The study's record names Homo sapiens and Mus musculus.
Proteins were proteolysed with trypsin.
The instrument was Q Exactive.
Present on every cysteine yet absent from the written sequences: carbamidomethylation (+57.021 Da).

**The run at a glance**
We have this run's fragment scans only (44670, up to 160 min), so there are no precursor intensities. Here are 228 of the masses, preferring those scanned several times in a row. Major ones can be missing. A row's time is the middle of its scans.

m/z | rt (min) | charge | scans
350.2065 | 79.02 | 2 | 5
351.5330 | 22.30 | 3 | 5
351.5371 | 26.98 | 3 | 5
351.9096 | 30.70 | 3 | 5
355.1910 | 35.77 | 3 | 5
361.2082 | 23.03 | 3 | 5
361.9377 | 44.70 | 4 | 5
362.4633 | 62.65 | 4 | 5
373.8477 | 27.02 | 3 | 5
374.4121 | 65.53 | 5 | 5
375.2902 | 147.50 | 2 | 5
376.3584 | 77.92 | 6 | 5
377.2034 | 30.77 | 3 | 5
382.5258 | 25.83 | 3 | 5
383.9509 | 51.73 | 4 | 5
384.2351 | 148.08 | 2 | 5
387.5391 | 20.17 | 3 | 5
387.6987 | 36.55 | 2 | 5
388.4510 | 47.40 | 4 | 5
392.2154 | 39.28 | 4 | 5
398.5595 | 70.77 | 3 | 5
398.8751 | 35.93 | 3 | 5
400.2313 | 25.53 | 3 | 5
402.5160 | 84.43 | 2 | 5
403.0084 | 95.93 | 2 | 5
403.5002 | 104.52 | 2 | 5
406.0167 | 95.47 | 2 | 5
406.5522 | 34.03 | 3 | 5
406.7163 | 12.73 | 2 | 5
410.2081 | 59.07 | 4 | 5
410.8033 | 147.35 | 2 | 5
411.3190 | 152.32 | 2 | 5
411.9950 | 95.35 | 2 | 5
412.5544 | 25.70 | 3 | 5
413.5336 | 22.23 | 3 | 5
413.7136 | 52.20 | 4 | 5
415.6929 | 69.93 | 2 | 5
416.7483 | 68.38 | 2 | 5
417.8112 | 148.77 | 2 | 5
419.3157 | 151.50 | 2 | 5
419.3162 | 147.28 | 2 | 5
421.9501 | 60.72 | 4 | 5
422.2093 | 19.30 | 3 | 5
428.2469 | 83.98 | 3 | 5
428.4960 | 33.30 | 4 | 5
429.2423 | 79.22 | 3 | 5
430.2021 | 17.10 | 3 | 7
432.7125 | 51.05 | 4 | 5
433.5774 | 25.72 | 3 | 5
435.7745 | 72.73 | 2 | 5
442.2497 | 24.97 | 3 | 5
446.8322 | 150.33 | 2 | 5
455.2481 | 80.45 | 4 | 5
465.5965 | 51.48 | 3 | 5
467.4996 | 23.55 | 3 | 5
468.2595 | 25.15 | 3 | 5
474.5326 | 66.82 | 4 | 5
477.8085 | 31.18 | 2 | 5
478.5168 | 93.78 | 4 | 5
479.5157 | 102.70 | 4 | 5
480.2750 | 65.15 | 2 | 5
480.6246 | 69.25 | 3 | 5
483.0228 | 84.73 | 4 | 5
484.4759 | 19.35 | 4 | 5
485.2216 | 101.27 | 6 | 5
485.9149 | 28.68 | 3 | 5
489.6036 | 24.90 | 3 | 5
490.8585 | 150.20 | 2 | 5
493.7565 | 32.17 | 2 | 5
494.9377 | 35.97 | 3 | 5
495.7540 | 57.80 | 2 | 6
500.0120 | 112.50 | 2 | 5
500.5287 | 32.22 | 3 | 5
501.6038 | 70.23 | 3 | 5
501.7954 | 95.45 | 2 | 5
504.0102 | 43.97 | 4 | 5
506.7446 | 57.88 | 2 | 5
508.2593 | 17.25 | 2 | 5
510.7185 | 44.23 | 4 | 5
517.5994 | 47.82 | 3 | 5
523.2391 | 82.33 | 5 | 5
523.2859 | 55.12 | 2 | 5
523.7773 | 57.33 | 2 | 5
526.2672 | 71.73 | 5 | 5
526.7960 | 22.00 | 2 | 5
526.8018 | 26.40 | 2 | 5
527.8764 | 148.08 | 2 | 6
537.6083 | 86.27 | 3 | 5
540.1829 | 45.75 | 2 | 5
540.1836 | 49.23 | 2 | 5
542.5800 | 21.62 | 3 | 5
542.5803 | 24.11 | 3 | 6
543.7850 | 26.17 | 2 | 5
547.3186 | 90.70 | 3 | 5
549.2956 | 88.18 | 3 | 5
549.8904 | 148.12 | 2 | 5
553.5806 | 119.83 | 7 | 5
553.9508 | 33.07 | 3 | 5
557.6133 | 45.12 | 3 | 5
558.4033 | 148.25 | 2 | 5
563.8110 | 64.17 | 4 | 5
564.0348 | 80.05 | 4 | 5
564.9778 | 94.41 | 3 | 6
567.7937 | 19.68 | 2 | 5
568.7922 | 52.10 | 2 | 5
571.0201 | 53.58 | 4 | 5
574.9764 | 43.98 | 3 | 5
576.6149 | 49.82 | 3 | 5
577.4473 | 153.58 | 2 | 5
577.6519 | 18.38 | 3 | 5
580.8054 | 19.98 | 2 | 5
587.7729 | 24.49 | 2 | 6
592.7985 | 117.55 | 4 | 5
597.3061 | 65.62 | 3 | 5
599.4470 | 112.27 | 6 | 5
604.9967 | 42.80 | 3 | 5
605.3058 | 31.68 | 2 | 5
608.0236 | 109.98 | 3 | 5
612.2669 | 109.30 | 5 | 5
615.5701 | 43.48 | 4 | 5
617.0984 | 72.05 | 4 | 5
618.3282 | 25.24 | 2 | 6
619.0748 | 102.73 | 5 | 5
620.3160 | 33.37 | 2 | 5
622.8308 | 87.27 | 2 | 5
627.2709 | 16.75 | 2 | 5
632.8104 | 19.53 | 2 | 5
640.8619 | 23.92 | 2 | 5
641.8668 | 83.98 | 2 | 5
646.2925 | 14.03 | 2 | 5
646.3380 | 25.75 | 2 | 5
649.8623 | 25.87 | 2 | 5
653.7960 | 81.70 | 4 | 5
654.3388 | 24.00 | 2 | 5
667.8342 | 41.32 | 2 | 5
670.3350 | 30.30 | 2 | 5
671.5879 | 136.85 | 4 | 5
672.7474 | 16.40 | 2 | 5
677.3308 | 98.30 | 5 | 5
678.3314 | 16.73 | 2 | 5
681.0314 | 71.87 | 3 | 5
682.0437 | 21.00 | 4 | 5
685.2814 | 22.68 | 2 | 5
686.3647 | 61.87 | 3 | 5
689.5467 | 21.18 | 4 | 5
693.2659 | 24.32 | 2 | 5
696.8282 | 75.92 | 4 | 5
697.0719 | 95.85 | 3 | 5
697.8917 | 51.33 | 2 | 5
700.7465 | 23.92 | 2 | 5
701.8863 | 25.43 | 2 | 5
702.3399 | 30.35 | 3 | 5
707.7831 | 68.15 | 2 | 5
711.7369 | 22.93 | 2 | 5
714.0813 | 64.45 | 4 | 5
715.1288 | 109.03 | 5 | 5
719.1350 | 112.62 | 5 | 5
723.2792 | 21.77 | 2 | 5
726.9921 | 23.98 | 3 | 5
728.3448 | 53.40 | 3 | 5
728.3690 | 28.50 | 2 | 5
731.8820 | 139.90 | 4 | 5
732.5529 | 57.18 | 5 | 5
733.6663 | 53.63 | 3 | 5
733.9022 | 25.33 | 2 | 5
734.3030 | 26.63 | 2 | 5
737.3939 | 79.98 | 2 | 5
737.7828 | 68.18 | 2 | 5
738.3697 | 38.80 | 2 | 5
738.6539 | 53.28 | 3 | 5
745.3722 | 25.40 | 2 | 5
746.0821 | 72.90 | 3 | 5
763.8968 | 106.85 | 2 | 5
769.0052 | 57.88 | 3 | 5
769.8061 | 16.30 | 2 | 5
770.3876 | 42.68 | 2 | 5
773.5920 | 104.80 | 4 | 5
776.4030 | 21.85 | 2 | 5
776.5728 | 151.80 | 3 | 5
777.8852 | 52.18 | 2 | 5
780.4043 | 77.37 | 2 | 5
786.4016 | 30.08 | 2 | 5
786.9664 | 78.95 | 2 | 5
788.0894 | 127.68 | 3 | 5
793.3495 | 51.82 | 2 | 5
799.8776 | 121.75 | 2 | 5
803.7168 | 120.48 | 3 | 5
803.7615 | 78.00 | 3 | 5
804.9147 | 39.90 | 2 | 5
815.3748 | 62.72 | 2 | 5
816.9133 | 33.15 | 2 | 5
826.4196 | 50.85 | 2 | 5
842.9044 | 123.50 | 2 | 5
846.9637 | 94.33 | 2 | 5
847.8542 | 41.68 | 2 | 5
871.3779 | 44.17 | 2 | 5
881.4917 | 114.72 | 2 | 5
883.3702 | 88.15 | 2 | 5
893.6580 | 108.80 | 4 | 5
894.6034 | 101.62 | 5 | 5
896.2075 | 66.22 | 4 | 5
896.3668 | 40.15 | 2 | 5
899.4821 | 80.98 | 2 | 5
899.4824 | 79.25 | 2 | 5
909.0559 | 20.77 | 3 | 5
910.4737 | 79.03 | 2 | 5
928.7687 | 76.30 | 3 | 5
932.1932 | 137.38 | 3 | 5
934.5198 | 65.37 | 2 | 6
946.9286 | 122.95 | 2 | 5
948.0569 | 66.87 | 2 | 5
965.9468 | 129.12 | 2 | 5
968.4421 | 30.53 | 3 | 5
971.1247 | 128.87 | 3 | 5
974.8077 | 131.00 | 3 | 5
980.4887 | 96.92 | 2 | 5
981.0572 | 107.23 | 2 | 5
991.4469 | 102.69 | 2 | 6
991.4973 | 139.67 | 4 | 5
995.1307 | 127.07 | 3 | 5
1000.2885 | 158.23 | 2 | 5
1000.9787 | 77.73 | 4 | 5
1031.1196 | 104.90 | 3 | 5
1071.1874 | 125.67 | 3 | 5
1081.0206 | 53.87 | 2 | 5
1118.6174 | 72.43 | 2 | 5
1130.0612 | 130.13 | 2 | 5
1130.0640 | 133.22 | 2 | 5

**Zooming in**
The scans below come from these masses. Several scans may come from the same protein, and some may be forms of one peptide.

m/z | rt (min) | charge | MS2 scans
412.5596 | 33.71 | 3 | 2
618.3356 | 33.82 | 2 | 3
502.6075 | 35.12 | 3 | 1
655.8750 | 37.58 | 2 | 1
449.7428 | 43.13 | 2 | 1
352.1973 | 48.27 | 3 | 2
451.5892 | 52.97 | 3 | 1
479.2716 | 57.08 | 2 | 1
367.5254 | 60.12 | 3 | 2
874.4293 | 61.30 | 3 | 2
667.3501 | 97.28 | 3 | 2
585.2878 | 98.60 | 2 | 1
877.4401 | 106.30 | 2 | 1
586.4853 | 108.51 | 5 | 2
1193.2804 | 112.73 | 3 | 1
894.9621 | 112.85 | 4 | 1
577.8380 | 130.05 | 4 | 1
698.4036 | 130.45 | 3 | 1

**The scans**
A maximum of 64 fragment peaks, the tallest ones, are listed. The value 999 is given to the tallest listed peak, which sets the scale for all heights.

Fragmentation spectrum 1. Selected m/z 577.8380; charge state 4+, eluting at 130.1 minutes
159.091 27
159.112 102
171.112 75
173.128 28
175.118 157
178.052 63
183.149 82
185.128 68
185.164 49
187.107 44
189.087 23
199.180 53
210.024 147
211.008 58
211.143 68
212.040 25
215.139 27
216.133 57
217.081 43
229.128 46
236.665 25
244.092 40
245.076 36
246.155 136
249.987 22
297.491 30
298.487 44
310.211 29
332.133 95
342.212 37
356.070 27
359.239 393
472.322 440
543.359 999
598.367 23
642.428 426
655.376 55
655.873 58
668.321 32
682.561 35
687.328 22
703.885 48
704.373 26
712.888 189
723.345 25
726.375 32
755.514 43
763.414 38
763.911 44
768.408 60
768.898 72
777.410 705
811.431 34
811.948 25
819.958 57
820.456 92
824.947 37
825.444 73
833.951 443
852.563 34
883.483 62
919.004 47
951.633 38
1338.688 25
Marked peaks: 171.112 -> internal VA, 175.118 -> y1+, 183.149 -> internal LP-CO, 185.128 -> internal AI, 211.143 -> internal LP, 216.133 -> b2+, 217.081 -> internal ED-CO, 229.128 -> y2-NH3+, 236.665 -> y4++, 244.092 -> internal NE, 245.076 -> internal ED, 246.155 -> y2+, 310.211 -> internal PIV, 342.212 -> y3-NH3+, 359.239 -> y3+, 472.322 -> y4+, 543.359 -> y5+, 642.428 -> b6+, 655.376 -> b12++, 655.873 -> b12++ M+1, 668.321 -> internal PIVNED, 703.885 -> b13-H2O++, 704.373 -> b13-NH3++, 712.888 -> b13++, 755.514 -> y7+, 768.408 -> b14-H2O++, 768.898 -> b14-NH3++, 777.410 -> b14++, 824.947 -> b15-H2O++, 825.444 -> b15-NH3++, 833.951 -> b15++, 852.563 -> b8+, 883.483 -> b16++, 919.004 -> b17++, 951.633 -> b9+
Proposed sequence: SKKGKLPIVNEDDELVAIIAR (0.99)

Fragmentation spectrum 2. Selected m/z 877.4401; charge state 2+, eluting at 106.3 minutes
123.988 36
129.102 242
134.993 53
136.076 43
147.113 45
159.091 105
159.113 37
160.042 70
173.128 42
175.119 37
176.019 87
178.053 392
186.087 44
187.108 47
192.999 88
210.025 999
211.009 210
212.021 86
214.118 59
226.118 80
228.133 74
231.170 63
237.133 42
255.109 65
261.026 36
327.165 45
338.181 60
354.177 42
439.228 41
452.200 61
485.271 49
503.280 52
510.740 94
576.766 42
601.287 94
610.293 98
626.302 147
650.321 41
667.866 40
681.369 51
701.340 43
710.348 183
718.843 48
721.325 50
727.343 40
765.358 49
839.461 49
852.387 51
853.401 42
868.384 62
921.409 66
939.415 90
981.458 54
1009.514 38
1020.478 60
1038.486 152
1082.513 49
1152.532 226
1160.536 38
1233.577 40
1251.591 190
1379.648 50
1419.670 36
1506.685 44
Marked peaks: 231.170 -> y2+, 237.133 -> b2+, 485.271 -> y5-H2O+, 503.280 -> y5+, 510.740 -> b10-H2O++, 576.766 -> b11++, 626.302 -> b12++, 650.321 -> b6+, 718.843 -> b14++, 765.358 -> b7+, 852.387 -> b8+, 921.409 -> b9-H2O+, 939.415 -> b9+, 1020.478 -> b10-H2O+, 1038.486 -> b10+, 1152.532 -> b11+, 1233.577 -> b12-H2O+, 1251.591 -> b12+, 1379.648 -> b13+, 1419.670 -> b14-NH3+, 1506.685 -> b15-NH3+
Proposed sequence: HVQN[+0.9840]GLDSSVNVQGSVL (0.90)

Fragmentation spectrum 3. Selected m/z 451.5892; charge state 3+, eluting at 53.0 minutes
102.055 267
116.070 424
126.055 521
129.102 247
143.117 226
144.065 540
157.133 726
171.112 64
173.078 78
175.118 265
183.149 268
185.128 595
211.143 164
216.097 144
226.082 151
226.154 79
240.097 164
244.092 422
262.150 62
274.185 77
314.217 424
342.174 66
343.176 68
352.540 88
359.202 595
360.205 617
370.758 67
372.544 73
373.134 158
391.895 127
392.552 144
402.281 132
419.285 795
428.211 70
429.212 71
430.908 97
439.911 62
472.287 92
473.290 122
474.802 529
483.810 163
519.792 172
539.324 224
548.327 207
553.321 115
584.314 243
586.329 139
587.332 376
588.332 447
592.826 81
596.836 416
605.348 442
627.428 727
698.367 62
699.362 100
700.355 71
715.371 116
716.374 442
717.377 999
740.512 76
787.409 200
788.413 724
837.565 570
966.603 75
Marked peaks: 102.055 -> E immonium, 116.070 -> a1+, 144.065 -> b1+, 175.118 -> y1+, 240.097 -> b2-H2O+, 274.185 -> y2+, 314.217 -> y5++, 370.758 -> y6++, 373.134 -> internal NEE, 402.281 -> y3+, 419.285 -> y7++, 474.802 -> y8-H2O++, 483.810 -> y8++, 539.324 -> y9-H2O++, 548.327 -> y9++, 596.836 -> y10-NH3++, 605.348 -> y10++, 627.428 -> y5+, 740.512 -> y6+, 837.565 -> y7+, 966.603 -> y8+
Proposed sequence: [+42.0106]-TNEEPLPKKVR (0.99)

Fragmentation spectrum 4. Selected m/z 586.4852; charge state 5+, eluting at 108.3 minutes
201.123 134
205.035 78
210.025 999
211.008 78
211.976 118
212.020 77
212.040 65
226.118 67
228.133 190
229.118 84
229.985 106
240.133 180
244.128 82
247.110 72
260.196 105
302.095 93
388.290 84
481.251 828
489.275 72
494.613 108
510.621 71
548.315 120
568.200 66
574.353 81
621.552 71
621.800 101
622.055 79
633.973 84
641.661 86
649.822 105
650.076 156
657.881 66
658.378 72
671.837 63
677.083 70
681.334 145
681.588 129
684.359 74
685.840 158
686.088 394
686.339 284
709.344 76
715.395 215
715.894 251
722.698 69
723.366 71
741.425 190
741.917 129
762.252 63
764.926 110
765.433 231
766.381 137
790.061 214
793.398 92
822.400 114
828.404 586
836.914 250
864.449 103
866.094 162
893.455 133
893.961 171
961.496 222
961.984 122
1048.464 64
Marked peaks: 260.196 -> y2+, 388.290 -> y3+, 574.353 -> y5+, 641.661 -> y16+++, 684.359 -> y17+++, 722.698 -> y18+++, 766.381 -> y19+++, 790.061 -> y20+++, 793.398 -> y13++, 828.404 -> y21+++, 836.914 -> y14++, 866.094 -> y22+++, 893.455 -> y15++, 893.961 -> y15++ M+1, 961.984 -> y16++
Proposed sequence: GMGSLDAMDKHLSSQNRYFSEADKIK (0.99)

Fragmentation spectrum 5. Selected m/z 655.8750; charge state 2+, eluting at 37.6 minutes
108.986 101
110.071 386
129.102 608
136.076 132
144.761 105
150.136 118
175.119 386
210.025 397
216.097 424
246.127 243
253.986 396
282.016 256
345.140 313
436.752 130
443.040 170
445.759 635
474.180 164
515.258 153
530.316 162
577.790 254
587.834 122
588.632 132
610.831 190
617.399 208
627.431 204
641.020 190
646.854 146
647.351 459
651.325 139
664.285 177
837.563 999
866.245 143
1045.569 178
Compared with scan 3, the neutral mass is about 42.01 Da lighter. The peaks in common include scan 3's y1+, y5+ and y7+.
Marked peaks: 175.119 -> y1+, 216.097 -> b2+, 345.140 -> b3+, 474.180 -> b4+, 627.431 -> y5+, 837.563 -> y7+
Proposed sequence: TNEEPLPKKVR (0.99)

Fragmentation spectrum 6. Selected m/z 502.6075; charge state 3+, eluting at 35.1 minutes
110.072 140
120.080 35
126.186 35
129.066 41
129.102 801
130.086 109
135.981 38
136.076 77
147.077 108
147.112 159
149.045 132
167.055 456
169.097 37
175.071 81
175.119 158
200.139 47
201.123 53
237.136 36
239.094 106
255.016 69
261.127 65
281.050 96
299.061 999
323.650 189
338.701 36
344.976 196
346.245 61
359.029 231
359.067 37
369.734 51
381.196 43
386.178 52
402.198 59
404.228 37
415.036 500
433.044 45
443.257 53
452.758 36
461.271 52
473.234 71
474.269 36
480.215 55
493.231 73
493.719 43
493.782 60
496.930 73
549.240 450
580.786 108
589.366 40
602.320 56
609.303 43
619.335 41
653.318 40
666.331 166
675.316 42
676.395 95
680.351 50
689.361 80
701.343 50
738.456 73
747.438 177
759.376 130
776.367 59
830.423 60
Marked peaks: 129.102 -> y1-H2O+, 130.086 -> y1-NH3+, 136.076 -> Y immonium, 147.112 -> y1+, 323.650 -> b5++, 338.701 -> y6++, 346.245 -> y3+, 386.178 -> b3+, 402.198 -> internal ASKD, 443.257 -> y4-H2O+, 461.271 -> y4+, 496.930 -> precursor-NH3+++, 549.240 -> b4+, 580.786 -> b10++, 589.366 -> y5+, 676.395 -> y6+, 680.351 -> b12++, 747.438 -> y7+, 759.376 -> b6+, 830.423 -> b7+
Proposed sequence: NRDYPLASKDAKK (0.99)

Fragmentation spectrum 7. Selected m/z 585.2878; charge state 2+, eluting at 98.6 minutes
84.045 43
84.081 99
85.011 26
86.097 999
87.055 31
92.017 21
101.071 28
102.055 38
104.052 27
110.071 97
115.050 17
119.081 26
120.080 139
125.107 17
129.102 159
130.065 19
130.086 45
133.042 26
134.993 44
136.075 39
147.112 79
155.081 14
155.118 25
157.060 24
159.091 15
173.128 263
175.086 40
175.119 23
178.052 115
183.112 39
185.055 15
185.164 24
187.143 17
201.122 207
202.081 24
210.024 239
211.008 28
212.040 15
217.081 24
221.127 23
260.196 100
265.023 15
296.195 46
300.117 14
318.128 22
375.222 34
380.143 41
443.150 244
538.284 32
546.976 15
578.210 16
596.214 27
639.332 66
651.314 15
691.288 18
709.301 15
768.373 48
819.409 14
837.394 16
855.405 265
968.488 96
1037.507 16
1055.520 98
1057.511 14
Marked peaks: 84.081 -> K-NH3 immonium, 86.097 -> L/I immonium, 87.055 -> a1+, 120.080 -> F immonium, 129.102 -> y1-H2O+, 130.086 -> y1-NH3+, 133.042 -> C(cam) immonium, 136.075 -> Y immonium, 147.112 -> y1+, 260.196 -> y2+, 375.222 -> y3+, 538.284 -> y4+, 1037.507 -> y8-H2O+, 1055.520 -> y8+
Proposed sequence: NPFCLYDIK (0.99)

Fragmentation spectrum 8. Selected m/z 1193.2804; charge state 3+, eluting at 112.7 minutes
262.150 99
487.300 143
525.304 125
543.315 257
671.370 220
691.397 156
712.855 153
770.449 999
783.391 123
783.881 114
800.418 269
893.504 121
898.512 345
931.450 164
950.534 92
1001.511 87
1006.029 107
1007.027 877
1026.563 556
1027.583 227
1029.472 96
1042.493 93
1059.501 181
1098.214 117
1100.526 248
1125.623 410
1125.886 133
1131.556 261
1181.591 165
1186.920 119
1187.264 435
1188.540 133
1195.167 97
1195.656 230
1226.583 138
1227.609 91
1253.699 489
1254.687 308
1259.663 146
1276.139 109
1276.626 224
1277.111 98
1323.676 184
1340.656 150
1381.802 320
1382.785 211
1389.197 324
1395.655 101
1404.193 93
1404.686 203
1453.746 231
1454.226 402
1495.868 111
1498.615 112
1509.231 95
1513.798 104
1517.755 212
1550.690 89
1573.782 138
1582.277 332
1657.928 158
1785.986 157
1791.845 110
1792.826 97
Marked peaks: 487.300 -> y4+, 525.304 -> b5-H2O+, 543.315 -> b5+, 671.370 -> b6+, 691.397 -> y12++, 770.449 -> y7+, 783.391 -> b7-NH3+, 800.418 -> b7+, 893.504 -> y15++, 898.512 -> y8+, 931.450 -> b8+, 1026.563 -> y9+, 1042.493 -> b9-NH3+, 1059.501 -> b9+, 1125.623 -> y10+, 1186.920 -> precursor-H2O+++, 1187.264 -> precursor-NH3+++, 1188.540 -> b10+, 1226.583 -> b20++, 1253.699 -> y11+, 1259.663 -> y21++, 1276.139 -> b21++, 1323.676 -> y22++, 1381.802 -> y12+, 1389.197 -> y23++, 1395.655 -> b23-NH3++, 1404.193 -> b23++, 1404.686 -> b23++ M+1, 1453.746 -> y24++, 1509.231 -> y25-NH3++, 1517.755 -> y25++, 1550.690 -> b13+, 1573.782 -> y26-NH3++, 1582.277 -> y26++, 1657.928 -> y14+, 1785.986 -> y15+, 1791.845 -> b15+
Proposed sequence: LATKEQEMQECTTQIQYLKQVQQPSVAQLR via the M+1 peak (0.99)

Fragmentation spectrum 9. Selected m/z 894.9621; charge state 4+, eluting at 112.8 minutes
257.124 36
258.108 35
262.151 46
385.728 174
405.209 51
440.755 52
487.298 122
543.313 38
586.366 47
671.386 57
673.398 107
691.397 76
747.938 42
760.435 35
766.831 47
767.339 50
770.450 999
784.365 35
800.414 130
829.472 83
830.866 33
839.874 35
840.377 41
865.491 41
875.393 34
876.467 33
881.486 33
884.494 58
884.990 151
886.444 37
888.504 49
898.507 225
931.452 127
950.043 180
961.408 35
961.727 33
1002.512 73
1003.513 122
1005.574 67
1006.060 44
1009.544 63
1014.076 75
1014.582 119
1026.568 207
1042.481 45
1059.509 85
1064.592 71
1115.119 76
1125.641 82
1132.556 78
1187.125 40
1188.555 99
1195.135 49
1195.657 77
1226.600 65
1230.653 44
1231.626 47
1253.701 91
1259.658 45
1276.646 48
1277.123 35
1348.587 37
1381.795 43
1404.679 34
Marked peaks: 257.124 -> internal QQ, 258.108 -> internal EQ, 385.728 -> y7++, 440.755 -> y8-H2O++, 487.298 -> y4+, 543.313 -> b5+, 586.366 -> y5+, 673.398 -> y6+, 691.397 -> y12++, 747.938 -> y13++, 770.450 -> y7+, 800.414 -> b7+, 829.472 -> y14++, 830.866 -> b14-H2O++, 839.874 -> b14++, 840.377 -> b14++ M+1, 881.486 -> y8-NH3+, 884.494 -> y15-H2O++, 884.990 -> y15-NH3++, 898.507 -> y8+, 931.452 -> b8+, 950.043 -> y16++, 1009.544 -> y9-NH3+, 1014.076 -> y17++, 1014.582 -> y17++ M+1, 1026.568 -> y9+, 1042.481 -> b9-NH3+, 1059.509 -> b9+, 1064.592 -> y18++, 1115.119 -> y19++, 1125.641 -> y10+, 1188.555 -> b10+, 1195.135 -> y20++, 1226.600 -> b20++, 1253.701 -> y11+, 1259.658 -> y21++, 1348.587 -> b11+, 1381.795 -> y12+
Proposed sequence: LATKEQEMQECTTQIQYLKQVQQPSVAQLR (0.99)

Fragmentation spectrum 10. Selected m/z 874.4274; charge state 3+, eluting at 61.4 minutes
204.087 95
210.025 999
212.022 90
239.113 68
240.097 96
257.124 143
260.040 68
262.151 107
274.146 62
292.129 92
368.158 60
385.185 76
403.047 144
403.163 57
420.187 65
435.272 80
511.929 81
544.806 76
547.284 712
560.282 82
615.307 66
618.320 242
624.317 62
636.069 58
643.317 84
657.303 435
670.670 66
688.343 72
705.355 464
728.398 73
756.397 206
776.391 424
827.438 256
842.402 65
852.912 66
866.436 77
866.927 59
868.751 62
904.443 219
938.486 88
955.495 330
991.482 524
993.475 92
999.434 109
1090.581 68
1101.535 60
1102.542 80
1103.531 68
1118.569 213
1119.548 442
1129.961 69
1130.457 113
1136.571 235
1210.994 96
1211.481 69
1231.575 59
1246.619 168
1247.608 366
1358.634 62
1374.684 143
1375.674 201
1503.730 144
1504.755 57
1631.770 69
Marked peaks: 257.124 -> internal QQ, 262.151 -> y2+, 274.146 -> y5++, 292.129 -> internal QY, 385.185 -> internal QQQ, 420.187 -> internal QYQ, 547.284 -> y5+, 560.282 -> y11++, 615.307 -> b10-NH3++, 618.320 -> y6+, 643.317 -> b5+, 688.343 -> y13++, 705.355 -> y7+, 756.397 -> b6+, 776.391 -> y8+, 827.438 -> b7+, 868.751 -> precursor-NH3+++, 904.443 -> y9+, 938.486 -> b8-NH3+, 955.495 -> b8+, 991.482 -> y10+, 993.475 -> b17-H2O++, 1101.535 -> b9-NH3+, 1102.542 -> b9-NH3+ M+1, 1118.569 -> b9+, 1119.548 -> y11+, 1246.619 -> b10+, 1247.608 -> y12+, 1358.634 -> y13-NH3+, 1374.684 -> b11+, 1375.674 -> y13+, 1503.730 -> y14+
Proposed sequence: ETRQQLAQYQQQQSQASAPSTSR (0.99)

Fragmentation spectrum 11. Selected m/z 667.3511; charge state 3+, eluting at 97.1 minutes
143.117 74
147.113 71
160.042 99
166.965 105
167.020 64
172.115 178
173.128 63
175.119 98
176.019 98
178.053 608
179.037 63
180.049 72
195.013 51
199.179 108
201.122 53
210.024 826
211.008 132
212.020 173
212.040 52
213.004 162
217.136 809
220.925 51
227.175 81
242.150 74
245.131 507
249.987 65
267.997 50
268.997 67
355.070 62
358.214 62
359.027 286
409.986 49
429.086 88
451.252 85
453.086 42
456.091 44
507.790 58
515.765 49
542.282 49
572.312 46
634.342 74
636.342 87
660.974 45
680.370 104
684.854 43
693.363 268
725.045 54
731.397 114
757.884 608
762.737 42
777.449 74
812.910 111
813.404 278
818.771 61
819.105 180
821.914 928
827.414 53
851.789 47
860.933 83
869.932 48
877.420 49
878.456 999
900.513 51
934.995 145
Marked peaks: 173.128 -> internal LS-CO, 175.119 -> y1+, 199.179 -> internal LI-CO, 201.122 -> internal LS, 217.136 -> a2+, 227.175 -> internal LI, 242.150 -> internal IQ, 245.131 -> b2+, 358.214 -> b3+, 451.252 -> y8++, 507.790 -> y9++, 572.312 -> y10++, 636.342 -> y11++, 684.854 -> y12-NH3++, 693.363 -> y12++, 757.884 -> y13++, 812.910 -> y14-H2O++, 813.404 -> y14-NH3++, 821.914 -> y14++, 878.456 -> y15++, 934.995 -> y16++
Proposed sequence: MLIQENQELGRQLSQGR (0.99)

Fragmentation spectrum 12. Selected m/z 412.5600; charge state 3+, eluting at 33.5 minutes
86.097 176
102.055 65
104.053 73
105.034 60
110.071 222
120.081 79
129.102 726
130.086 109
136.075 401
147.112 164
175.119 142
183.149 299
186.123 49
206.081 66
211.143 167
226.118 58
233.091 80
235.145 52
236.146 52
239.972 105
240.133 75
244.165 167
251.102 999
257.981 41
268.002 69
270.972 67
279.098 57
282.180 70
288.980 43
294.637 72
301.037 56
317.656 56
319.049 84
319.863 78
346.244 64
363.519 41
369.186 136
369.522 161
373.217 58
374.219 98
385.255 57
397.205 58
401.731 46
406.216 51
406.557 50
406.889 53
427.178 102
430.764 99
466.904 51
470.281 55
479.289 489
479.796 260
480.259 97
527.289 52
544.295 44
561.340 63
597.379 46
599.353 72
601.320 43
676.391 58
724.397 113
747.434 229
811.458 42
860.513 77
Against scan 6, this peptide measures about 270.14 Da lighter. Recurring here: that scan's y1+, y3+, y6+ and y7+. Moved by the same mass: scan 6's b4+ to 279.098 (b2+ here).
Marked peaks: 86.097 -> L/I immonium, 129.102 -> y1-H2O+, 130.086 -> y1-NH3+, 136.075 -> Y immonium, 147.112 -> y1+, 183.149 -> internal PL-CO, 211.143 -> internal PL, 251.102 -> a2+, 279.098 -> b2+, 282.180 -> internal PLA, 319.863 -> y9+++, 346.244 -> y3+, 374.219 -> y7++, 406.557 -> precursor-H2O+++, 406.889 -> precursor-NH3+++, 430.764 -> y8++, 470.281 -> y9-H2O++, 479.289 -> y9++, 676.391 -> y6+, 747.434 -> y7+, 860.513 -> y8+
Proposed sequence: DYPLASKDAKK (0.99)

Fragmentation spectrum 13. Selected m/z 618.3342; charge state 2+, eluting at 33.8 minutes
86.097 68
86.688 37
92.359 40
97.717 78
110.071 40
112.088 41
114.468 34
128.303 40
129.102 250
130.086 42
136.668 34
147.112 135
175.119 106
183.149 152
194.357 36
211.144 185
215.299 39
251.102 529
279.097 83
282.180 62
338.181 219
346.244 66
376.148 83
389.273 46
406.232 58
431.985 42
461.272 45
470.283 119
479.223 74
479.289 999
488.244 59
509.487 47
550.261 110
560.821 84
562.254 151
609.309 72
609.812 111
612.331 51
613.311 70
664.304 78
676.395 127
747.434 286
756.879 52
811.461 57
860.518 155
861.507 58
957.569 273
The same neutral mass as scan 12, at another charge and at about the same time. The peaks in common include that scan's b2+, y1+, y3+, y6+, y7+, y8+ and y9++.
Marked peaks: 86.097 -> L/I immonium, 129.102 -> y1-H2O+, 130.086 -> y1-NH3+, 147.112 -> y1+, 183.149 -> internal PL-CO, 211.144 -> internal PL, 251.102 -> a2+, 279.097 -> b2+, 282.180 -> internal PLA, 346.244 -> y3+, 376.148 -> b3+, 461.272 -> y4+, 470.283 -> y9-H2O++, 479.289 -> y9++, 560.821 -> y10++, 612.331 -> internal PLASKD, 676.395 -> y6+, 747.434 -> y7+, 860.518 -> y8+, 957.569 -> y9+
Proposed sequence: DYPLASKDAKK (0.99)

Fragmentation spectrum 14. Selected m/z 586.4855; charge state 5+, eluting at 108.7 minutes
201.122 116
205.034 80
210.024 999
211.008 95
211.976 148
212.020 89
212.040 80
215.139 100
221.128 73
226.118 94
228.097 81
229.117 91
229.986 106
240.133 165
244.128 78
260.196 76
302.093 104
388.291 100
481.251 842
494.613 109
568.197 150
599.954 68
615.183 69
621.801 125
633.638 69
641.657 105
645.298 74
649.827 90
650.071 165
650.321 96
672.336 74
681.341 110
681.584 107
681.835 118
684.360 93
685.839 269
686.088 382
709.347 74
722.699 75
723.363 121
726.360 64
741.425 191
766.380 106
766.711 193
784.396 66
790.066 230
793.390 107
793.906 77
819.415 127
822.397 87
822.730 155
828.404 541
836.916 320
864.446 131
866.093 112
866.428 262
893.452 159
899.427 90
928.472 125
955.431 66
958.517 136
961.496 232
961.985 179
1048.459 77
Same precursor as scan 4 and at about the same time. Recurring here: scan 4's y16++, y16+++, y17+++, y18+++, y19+++, y20+++, y21+++ and y22+++.
Marked peaks: 260.196 -> y2+, 388.291 -> y3+, 641.657 -> y16+++, 684.360 -> y17+++, 722.699 -> y18+++, 766.380 -> y19+++, 766.711 -> y19+++ M+1, 784.396 -> y13-H2O++, 790.066 -> y20+++, 793.390 -> y13++, 828.404 -> y21+++, 836.916 -> y14++, 866.093 -> y22+++, 866.428 -> y22+++ M+1, 893.452 -> y15++, 961.985 -> y16++
Proposed sequence: GMGSLDAMDKHLSSQNRYFSEADKIK (0.90)

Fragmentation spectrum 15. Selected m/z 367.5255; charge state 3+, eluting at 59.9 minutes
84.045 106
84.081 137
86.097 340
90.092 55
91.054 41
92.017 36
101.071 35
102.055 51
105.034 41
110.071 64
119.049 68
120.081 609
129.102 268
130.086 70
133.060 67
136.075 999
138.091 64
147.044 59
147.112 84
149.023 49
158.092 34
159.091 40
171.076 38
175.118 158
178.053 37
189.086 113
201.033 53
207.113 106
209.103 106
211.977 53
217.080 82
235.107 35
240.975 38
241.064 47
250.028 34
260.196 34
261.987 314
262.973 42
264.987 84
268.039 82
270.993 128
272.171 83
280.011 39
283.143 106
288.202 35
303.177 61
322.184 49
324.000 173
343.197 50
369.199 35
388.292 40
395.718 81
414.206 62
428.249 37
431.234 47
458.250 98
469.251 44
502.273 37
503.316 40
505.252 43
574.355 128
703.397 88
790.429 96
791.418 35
Against scan 4, the neutral mass is about 1827.83 Da lighter. Shared peaks include that scan's y2+, y3+ and y5+.
Marked peaks: 84.045 -> E-H2O immonium, 84.081 -> K-NH3 immonium, 86.097 -> L/I immonium, 102.055 -> E immonium, 120.081 -> F immonium, 129.102 -> y1-H2O+, 130.086 -> y1-NH3+, 136.075 -> Y immonium, 147.112 -> y1+, 189.086 -> internal SE-CO, 207.113 -> internal FS-CO, 217.080 -> internal SE, 235.107 -> internal FS, 260.196 -> y2+, 283.143 -> a2+, 343.197 -> y6-H2O++, 388.292 -> y3+, 395.718 -> y7++, 428.249 -> internal ADKI, 469.251 -> y8++, 503.316 -> y4+, 574.355 -> y5+, 703.397 -> y6+, 790.429 -> y7+
Proposed sequence: YFSEADKIK (0.99)

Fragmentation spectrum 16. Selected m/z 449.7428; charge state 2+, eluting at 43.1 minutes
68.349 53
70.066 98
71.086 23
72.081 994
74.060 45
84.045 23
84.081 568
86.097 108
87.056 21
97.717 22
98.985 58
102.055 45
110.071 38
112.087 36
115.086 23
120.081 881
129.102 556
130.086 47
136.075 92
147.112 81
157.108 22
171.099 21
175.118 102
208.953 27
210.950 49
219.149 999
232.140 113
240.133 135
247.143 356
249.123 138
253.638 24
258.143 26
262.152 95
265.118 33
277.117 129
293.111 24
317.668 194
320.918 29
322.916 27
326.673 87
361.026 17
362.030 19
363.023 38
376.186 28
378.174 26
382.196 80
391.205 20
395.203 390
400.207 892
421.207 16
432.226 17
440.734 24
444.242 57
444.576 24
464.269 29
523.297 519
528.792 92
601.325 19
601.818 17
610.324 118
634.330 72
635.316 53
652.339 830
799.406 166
Marked peaks: 72.081 -> V immonium, 84.045 -> E-H2O immonium, 84.081 -> K-NH3 immonium, 102.055 -> E immonium, 112.087 -> R-NH3 immonium, 120.081 -> F immonium, 136.075 -> Y immonium, 157.108 -> y1-H2O+, 175.118 -> y1+, 219.149 -> a2+, 232.140 -> y2+, 240.133 -> internal EK-H2O, 247.143 -> b2+, 249.123 -> internal FE-CO, 253.638 -> y4-NH3++, 258.143 -> internal EK, 262.152 -> y4++, 277.117 -> internal FE, 317.668 -> y5-H2O++, 326.673 -> y5++, 376.186 -> b3+, 378.174 -> y3-NH3+, 391.205 -> y6-H2O++, 395.203 -> y3+, 400.207 -> y6++, 421.207 -> internal EKY, 440.734 -> precursor-H2O++, 523.297 -> y4+, 634.330 -> y5-H2O+, 635.316 -> y5-NH3+, 652.339 -> y5+, 799.406 -> y6+
Proposed sequence: VFEKYGR (0.99)

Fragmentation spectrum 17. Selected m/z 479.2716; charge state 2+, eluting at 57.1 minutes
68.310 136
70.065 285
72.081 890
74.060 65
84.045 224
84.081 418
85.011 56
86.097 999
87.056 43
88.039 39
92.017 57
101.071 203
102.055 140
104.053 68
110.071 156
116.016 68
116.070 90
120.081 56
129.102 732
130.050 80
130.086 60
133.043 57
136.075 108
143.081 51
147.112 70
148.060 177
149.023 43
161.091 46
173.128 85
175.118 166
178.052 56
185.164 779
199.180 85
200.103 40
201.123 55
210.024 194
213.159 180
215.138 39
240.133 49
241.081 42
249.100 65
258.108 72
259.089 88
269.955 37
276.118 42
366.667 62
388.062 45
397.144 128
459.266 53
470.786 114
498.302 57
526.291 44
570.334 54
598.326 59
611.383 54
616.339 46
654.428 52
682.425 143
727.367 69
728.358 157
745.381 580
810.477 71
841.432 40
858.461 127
Marked peaks: 72.081 -> V immonium, 84.045 -> E-H2O immonium, 86.097 -> L/I immonium, 101.071 -> Q immonium, 102.055 -> E immonium, 130.050 -> y1-H2O+, 148.060 -> y1+, 185.164 -> a2+, 200.103 -> internal AQ, 213.159 -> b2+, 258.108 -> y2-H2O+, 259.089 -> y2-NH3+, 276.118 -> y2+, 498.302 -> b4+, 598.326 -> y5-H2O+, 611.383 -> b5+, 616.339 -> y5+, 654.428 -> a6+, 682.425 -> b6+, 727.367 -> y6-H2O+, 728.358 -> y6-NH3+, 745.381 -> y6+, 810.477 -> b7+, 841.432 -> y7-NH3+, 858.461 -> y7+
Proposed sequence: VIERLAQE (0.99)

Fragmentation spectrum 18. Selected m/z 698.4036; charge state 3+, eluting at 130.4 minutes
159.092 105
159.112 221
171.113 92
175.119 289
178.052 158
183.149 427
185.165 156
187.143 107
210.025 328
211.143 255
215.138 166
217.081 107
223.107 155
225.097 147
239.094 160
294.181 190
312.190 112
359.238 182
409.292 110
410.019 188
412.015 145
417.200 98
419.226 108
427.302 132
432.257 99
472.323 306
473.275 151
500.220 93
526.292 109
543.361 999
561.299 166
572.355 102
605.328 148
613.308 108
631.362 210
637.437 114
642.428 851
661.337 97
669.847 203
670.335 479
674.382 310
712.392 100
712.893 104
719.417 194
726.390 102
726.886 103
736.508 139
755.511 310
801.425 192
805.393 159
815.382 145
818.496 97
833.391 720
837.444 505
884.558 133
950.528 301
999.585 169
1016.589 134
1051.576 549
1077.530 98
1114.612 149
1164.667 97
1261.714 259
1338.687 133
Compared with scan 1, this peptide measures about 215.13 Da lighter. Recurring here: that scan's y1+, y3+, y4+, y5+ and y7+. Shifted by that mass, divided by the ion's charge: that scan's b6+ to 427.302 (b4+ here), b8+ to 637.437 (b6+ here), b9+ to 736.508 (b7+ here), b13++ to 605.328 (b11++ here), b14++ to 669.847 (b12++ here).
Marked peaks: 175.119 -> y1+, 359.238 -> y3+, 409.292 -> b4-H2O+, 427.302 -> b4+, 472.323 -> y4+, 543.361 -> y5+, 605.328 -> b11++, 637.437 -> b6+, 642.428 -> y6+, 661.337 -> b12-NH3++, 669.847 -> b12++, 726.390 -> b13++, 726.886 -> b13++ M+1, 736.508 -> b7+, 755.511 -> y7+, 884.558 -> y8+, 999.585 -> y9+, 1114.612 -> y10+, 1338.687 -> b12+
Proposed sequence: KGKLPIVNEDDELVAIIAR (0.99)
Probable co-eluting peptide: HSQFIGYPITLYLEKER (3+, m/z 698.70): 225.097 -> b2+, 432.257 -> y3+, 561.299 -> y4+, 613.308 -> b5+, 674.382 -> y5+, 833.391 -> b7+, 837.444 -> y6+, 950.528 -> y7+, 1051.576 -> y8+, 1164.667 -> y9+, 1261.714 -> y10+

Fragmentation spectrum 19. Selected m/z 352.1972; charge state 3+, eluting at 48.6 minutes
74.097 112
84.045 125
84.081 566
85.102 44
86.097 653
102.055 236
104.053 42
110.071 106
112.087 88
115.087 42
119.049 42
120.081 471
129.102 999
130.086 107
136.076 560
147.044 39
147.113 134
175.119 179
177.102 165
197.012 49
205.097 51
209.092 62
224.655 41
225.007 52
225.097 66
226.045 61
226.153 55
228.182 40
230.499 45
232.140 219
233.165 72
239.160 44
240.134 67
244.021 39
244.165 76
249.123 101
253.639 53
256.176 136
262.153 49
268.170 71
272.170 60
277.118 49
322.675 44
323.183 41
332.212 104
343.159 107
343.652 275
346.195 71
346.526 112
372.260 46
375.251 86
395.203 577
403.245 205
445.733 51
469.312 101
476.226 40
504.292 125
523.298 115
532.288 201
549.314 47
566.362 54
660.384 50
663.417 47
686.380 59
Compared with scan 16, this peptide measures about 156.10 Da heavier. Shared peaks include that scan's y1+, y2+, y3+, y4+ and y4++. Shifted by that mass: that scan's b2+ to 403.245 (b3+ here), b3+ to 532.288 (b4+ here).
Marked peaks: 84.045 -> E-H2O immonium, 84.081 -> K-NH3 immonium, 102.055 -> E immonium, 112.087 -> R-NH3 immonium, 120.081 -> b2-NH3++, 136.076 -> Y immonium, 175.119 -> y1+, 228.182 -> a2+, 232.140 -> y2+, 253.639 -> y4-NH3++, 256.176 -> b2+, 262.153 -> y4++, 346.195 -> precursor-H2O+++, 346.526 -> precursor-NH3+++, 375.251 -> a3+, 395.203 -> y3+, 403.245 -> b3+, 504.292 -> a4+, 523.298 -> y4+, 532.288 -> b4+, 660.384 -> b5+
Proposed sequence: RVFEKYGR (0.99)

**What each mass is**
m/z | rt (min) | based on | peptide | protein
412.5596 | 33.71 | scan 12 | DYPLASKDAKK | IMPDH2
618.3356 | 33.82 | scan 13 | DYPLASKDAKK | IMPDH2
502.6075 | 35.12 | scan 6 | NRDYPLASKDAKK | IMPDH2
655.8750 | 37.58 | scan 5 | TNEEPLPKKVR | WTAP
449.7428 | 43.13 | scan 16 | VFEKYGR | SRSF2 (or a close relative)
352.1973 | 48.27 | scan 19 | RVFEKYGR | SRSF2 (or a close relative)
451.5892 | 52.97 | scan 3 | [+42.0106]-TNEEPLPKKVR | WTAP
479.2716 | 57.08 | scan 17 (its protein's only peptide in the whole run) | VIERLAQE | HAT1 (rests on one peptide)
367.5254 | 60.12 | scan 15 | YFSEADKIK | IMPDH2
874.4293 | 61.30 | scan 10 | ETRQQLAQYQQQQSQASAPSTSR | WTAP
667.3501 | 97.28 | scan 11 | MLIQENQELGRQLSQGR | WTAP
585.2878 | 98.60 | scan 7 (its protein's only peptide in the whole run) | NPFCLYDIK | Mlkl (rests on one peptide)
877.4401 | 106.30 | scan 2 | HVQN[+0.9840]GLDSSVNVQGSVL | WTAP
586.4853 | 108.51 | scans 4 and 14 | GMGSLDAMDKHLSSQNRYFSEADKIK | IMPDH2
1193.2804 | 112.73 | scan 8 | LATKEQEMQECTTQIQYLKQVQQPSVAQLR via the M+1 peak | WTAP
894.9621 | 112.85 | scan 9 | LATKEQEMQECTTQIQYLKQVQQPSVAQLR | WTAP
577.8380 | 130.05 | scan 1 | SKKGKLPIVNEDDELVAIIAR | IMPDH2
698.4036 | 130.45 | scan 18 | KGKLPIVNEDDELVAIIAR | IMPDH2

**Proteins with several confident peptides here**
- Scans 1, 4, 6, 12, 13, 14, 15 and 18: 6 peptides of Inosine-5'-monophosphate dehydrogenase 2 (IMPDH2, P12268). These scans cover residues 204-224, 230-242 and 413-438 of its 514 residues.
- Scans 2, 3, 5, 8, 9, 10 and 11: 5 peptides of Pre-mRNA-splicing regulator WTAP (WTAP, Q15007). These scans cover residues 2-12, 80-109, 163-179, 231-253 and 380-396 of its 396 residues.
- Scans 16 and 19: 2 peptides of Serine/arginine-rich splicing factor 2 (SRSF2, Q01130). These scans cover residues 32-39 of its 221 residues. Each could also come from a close relative.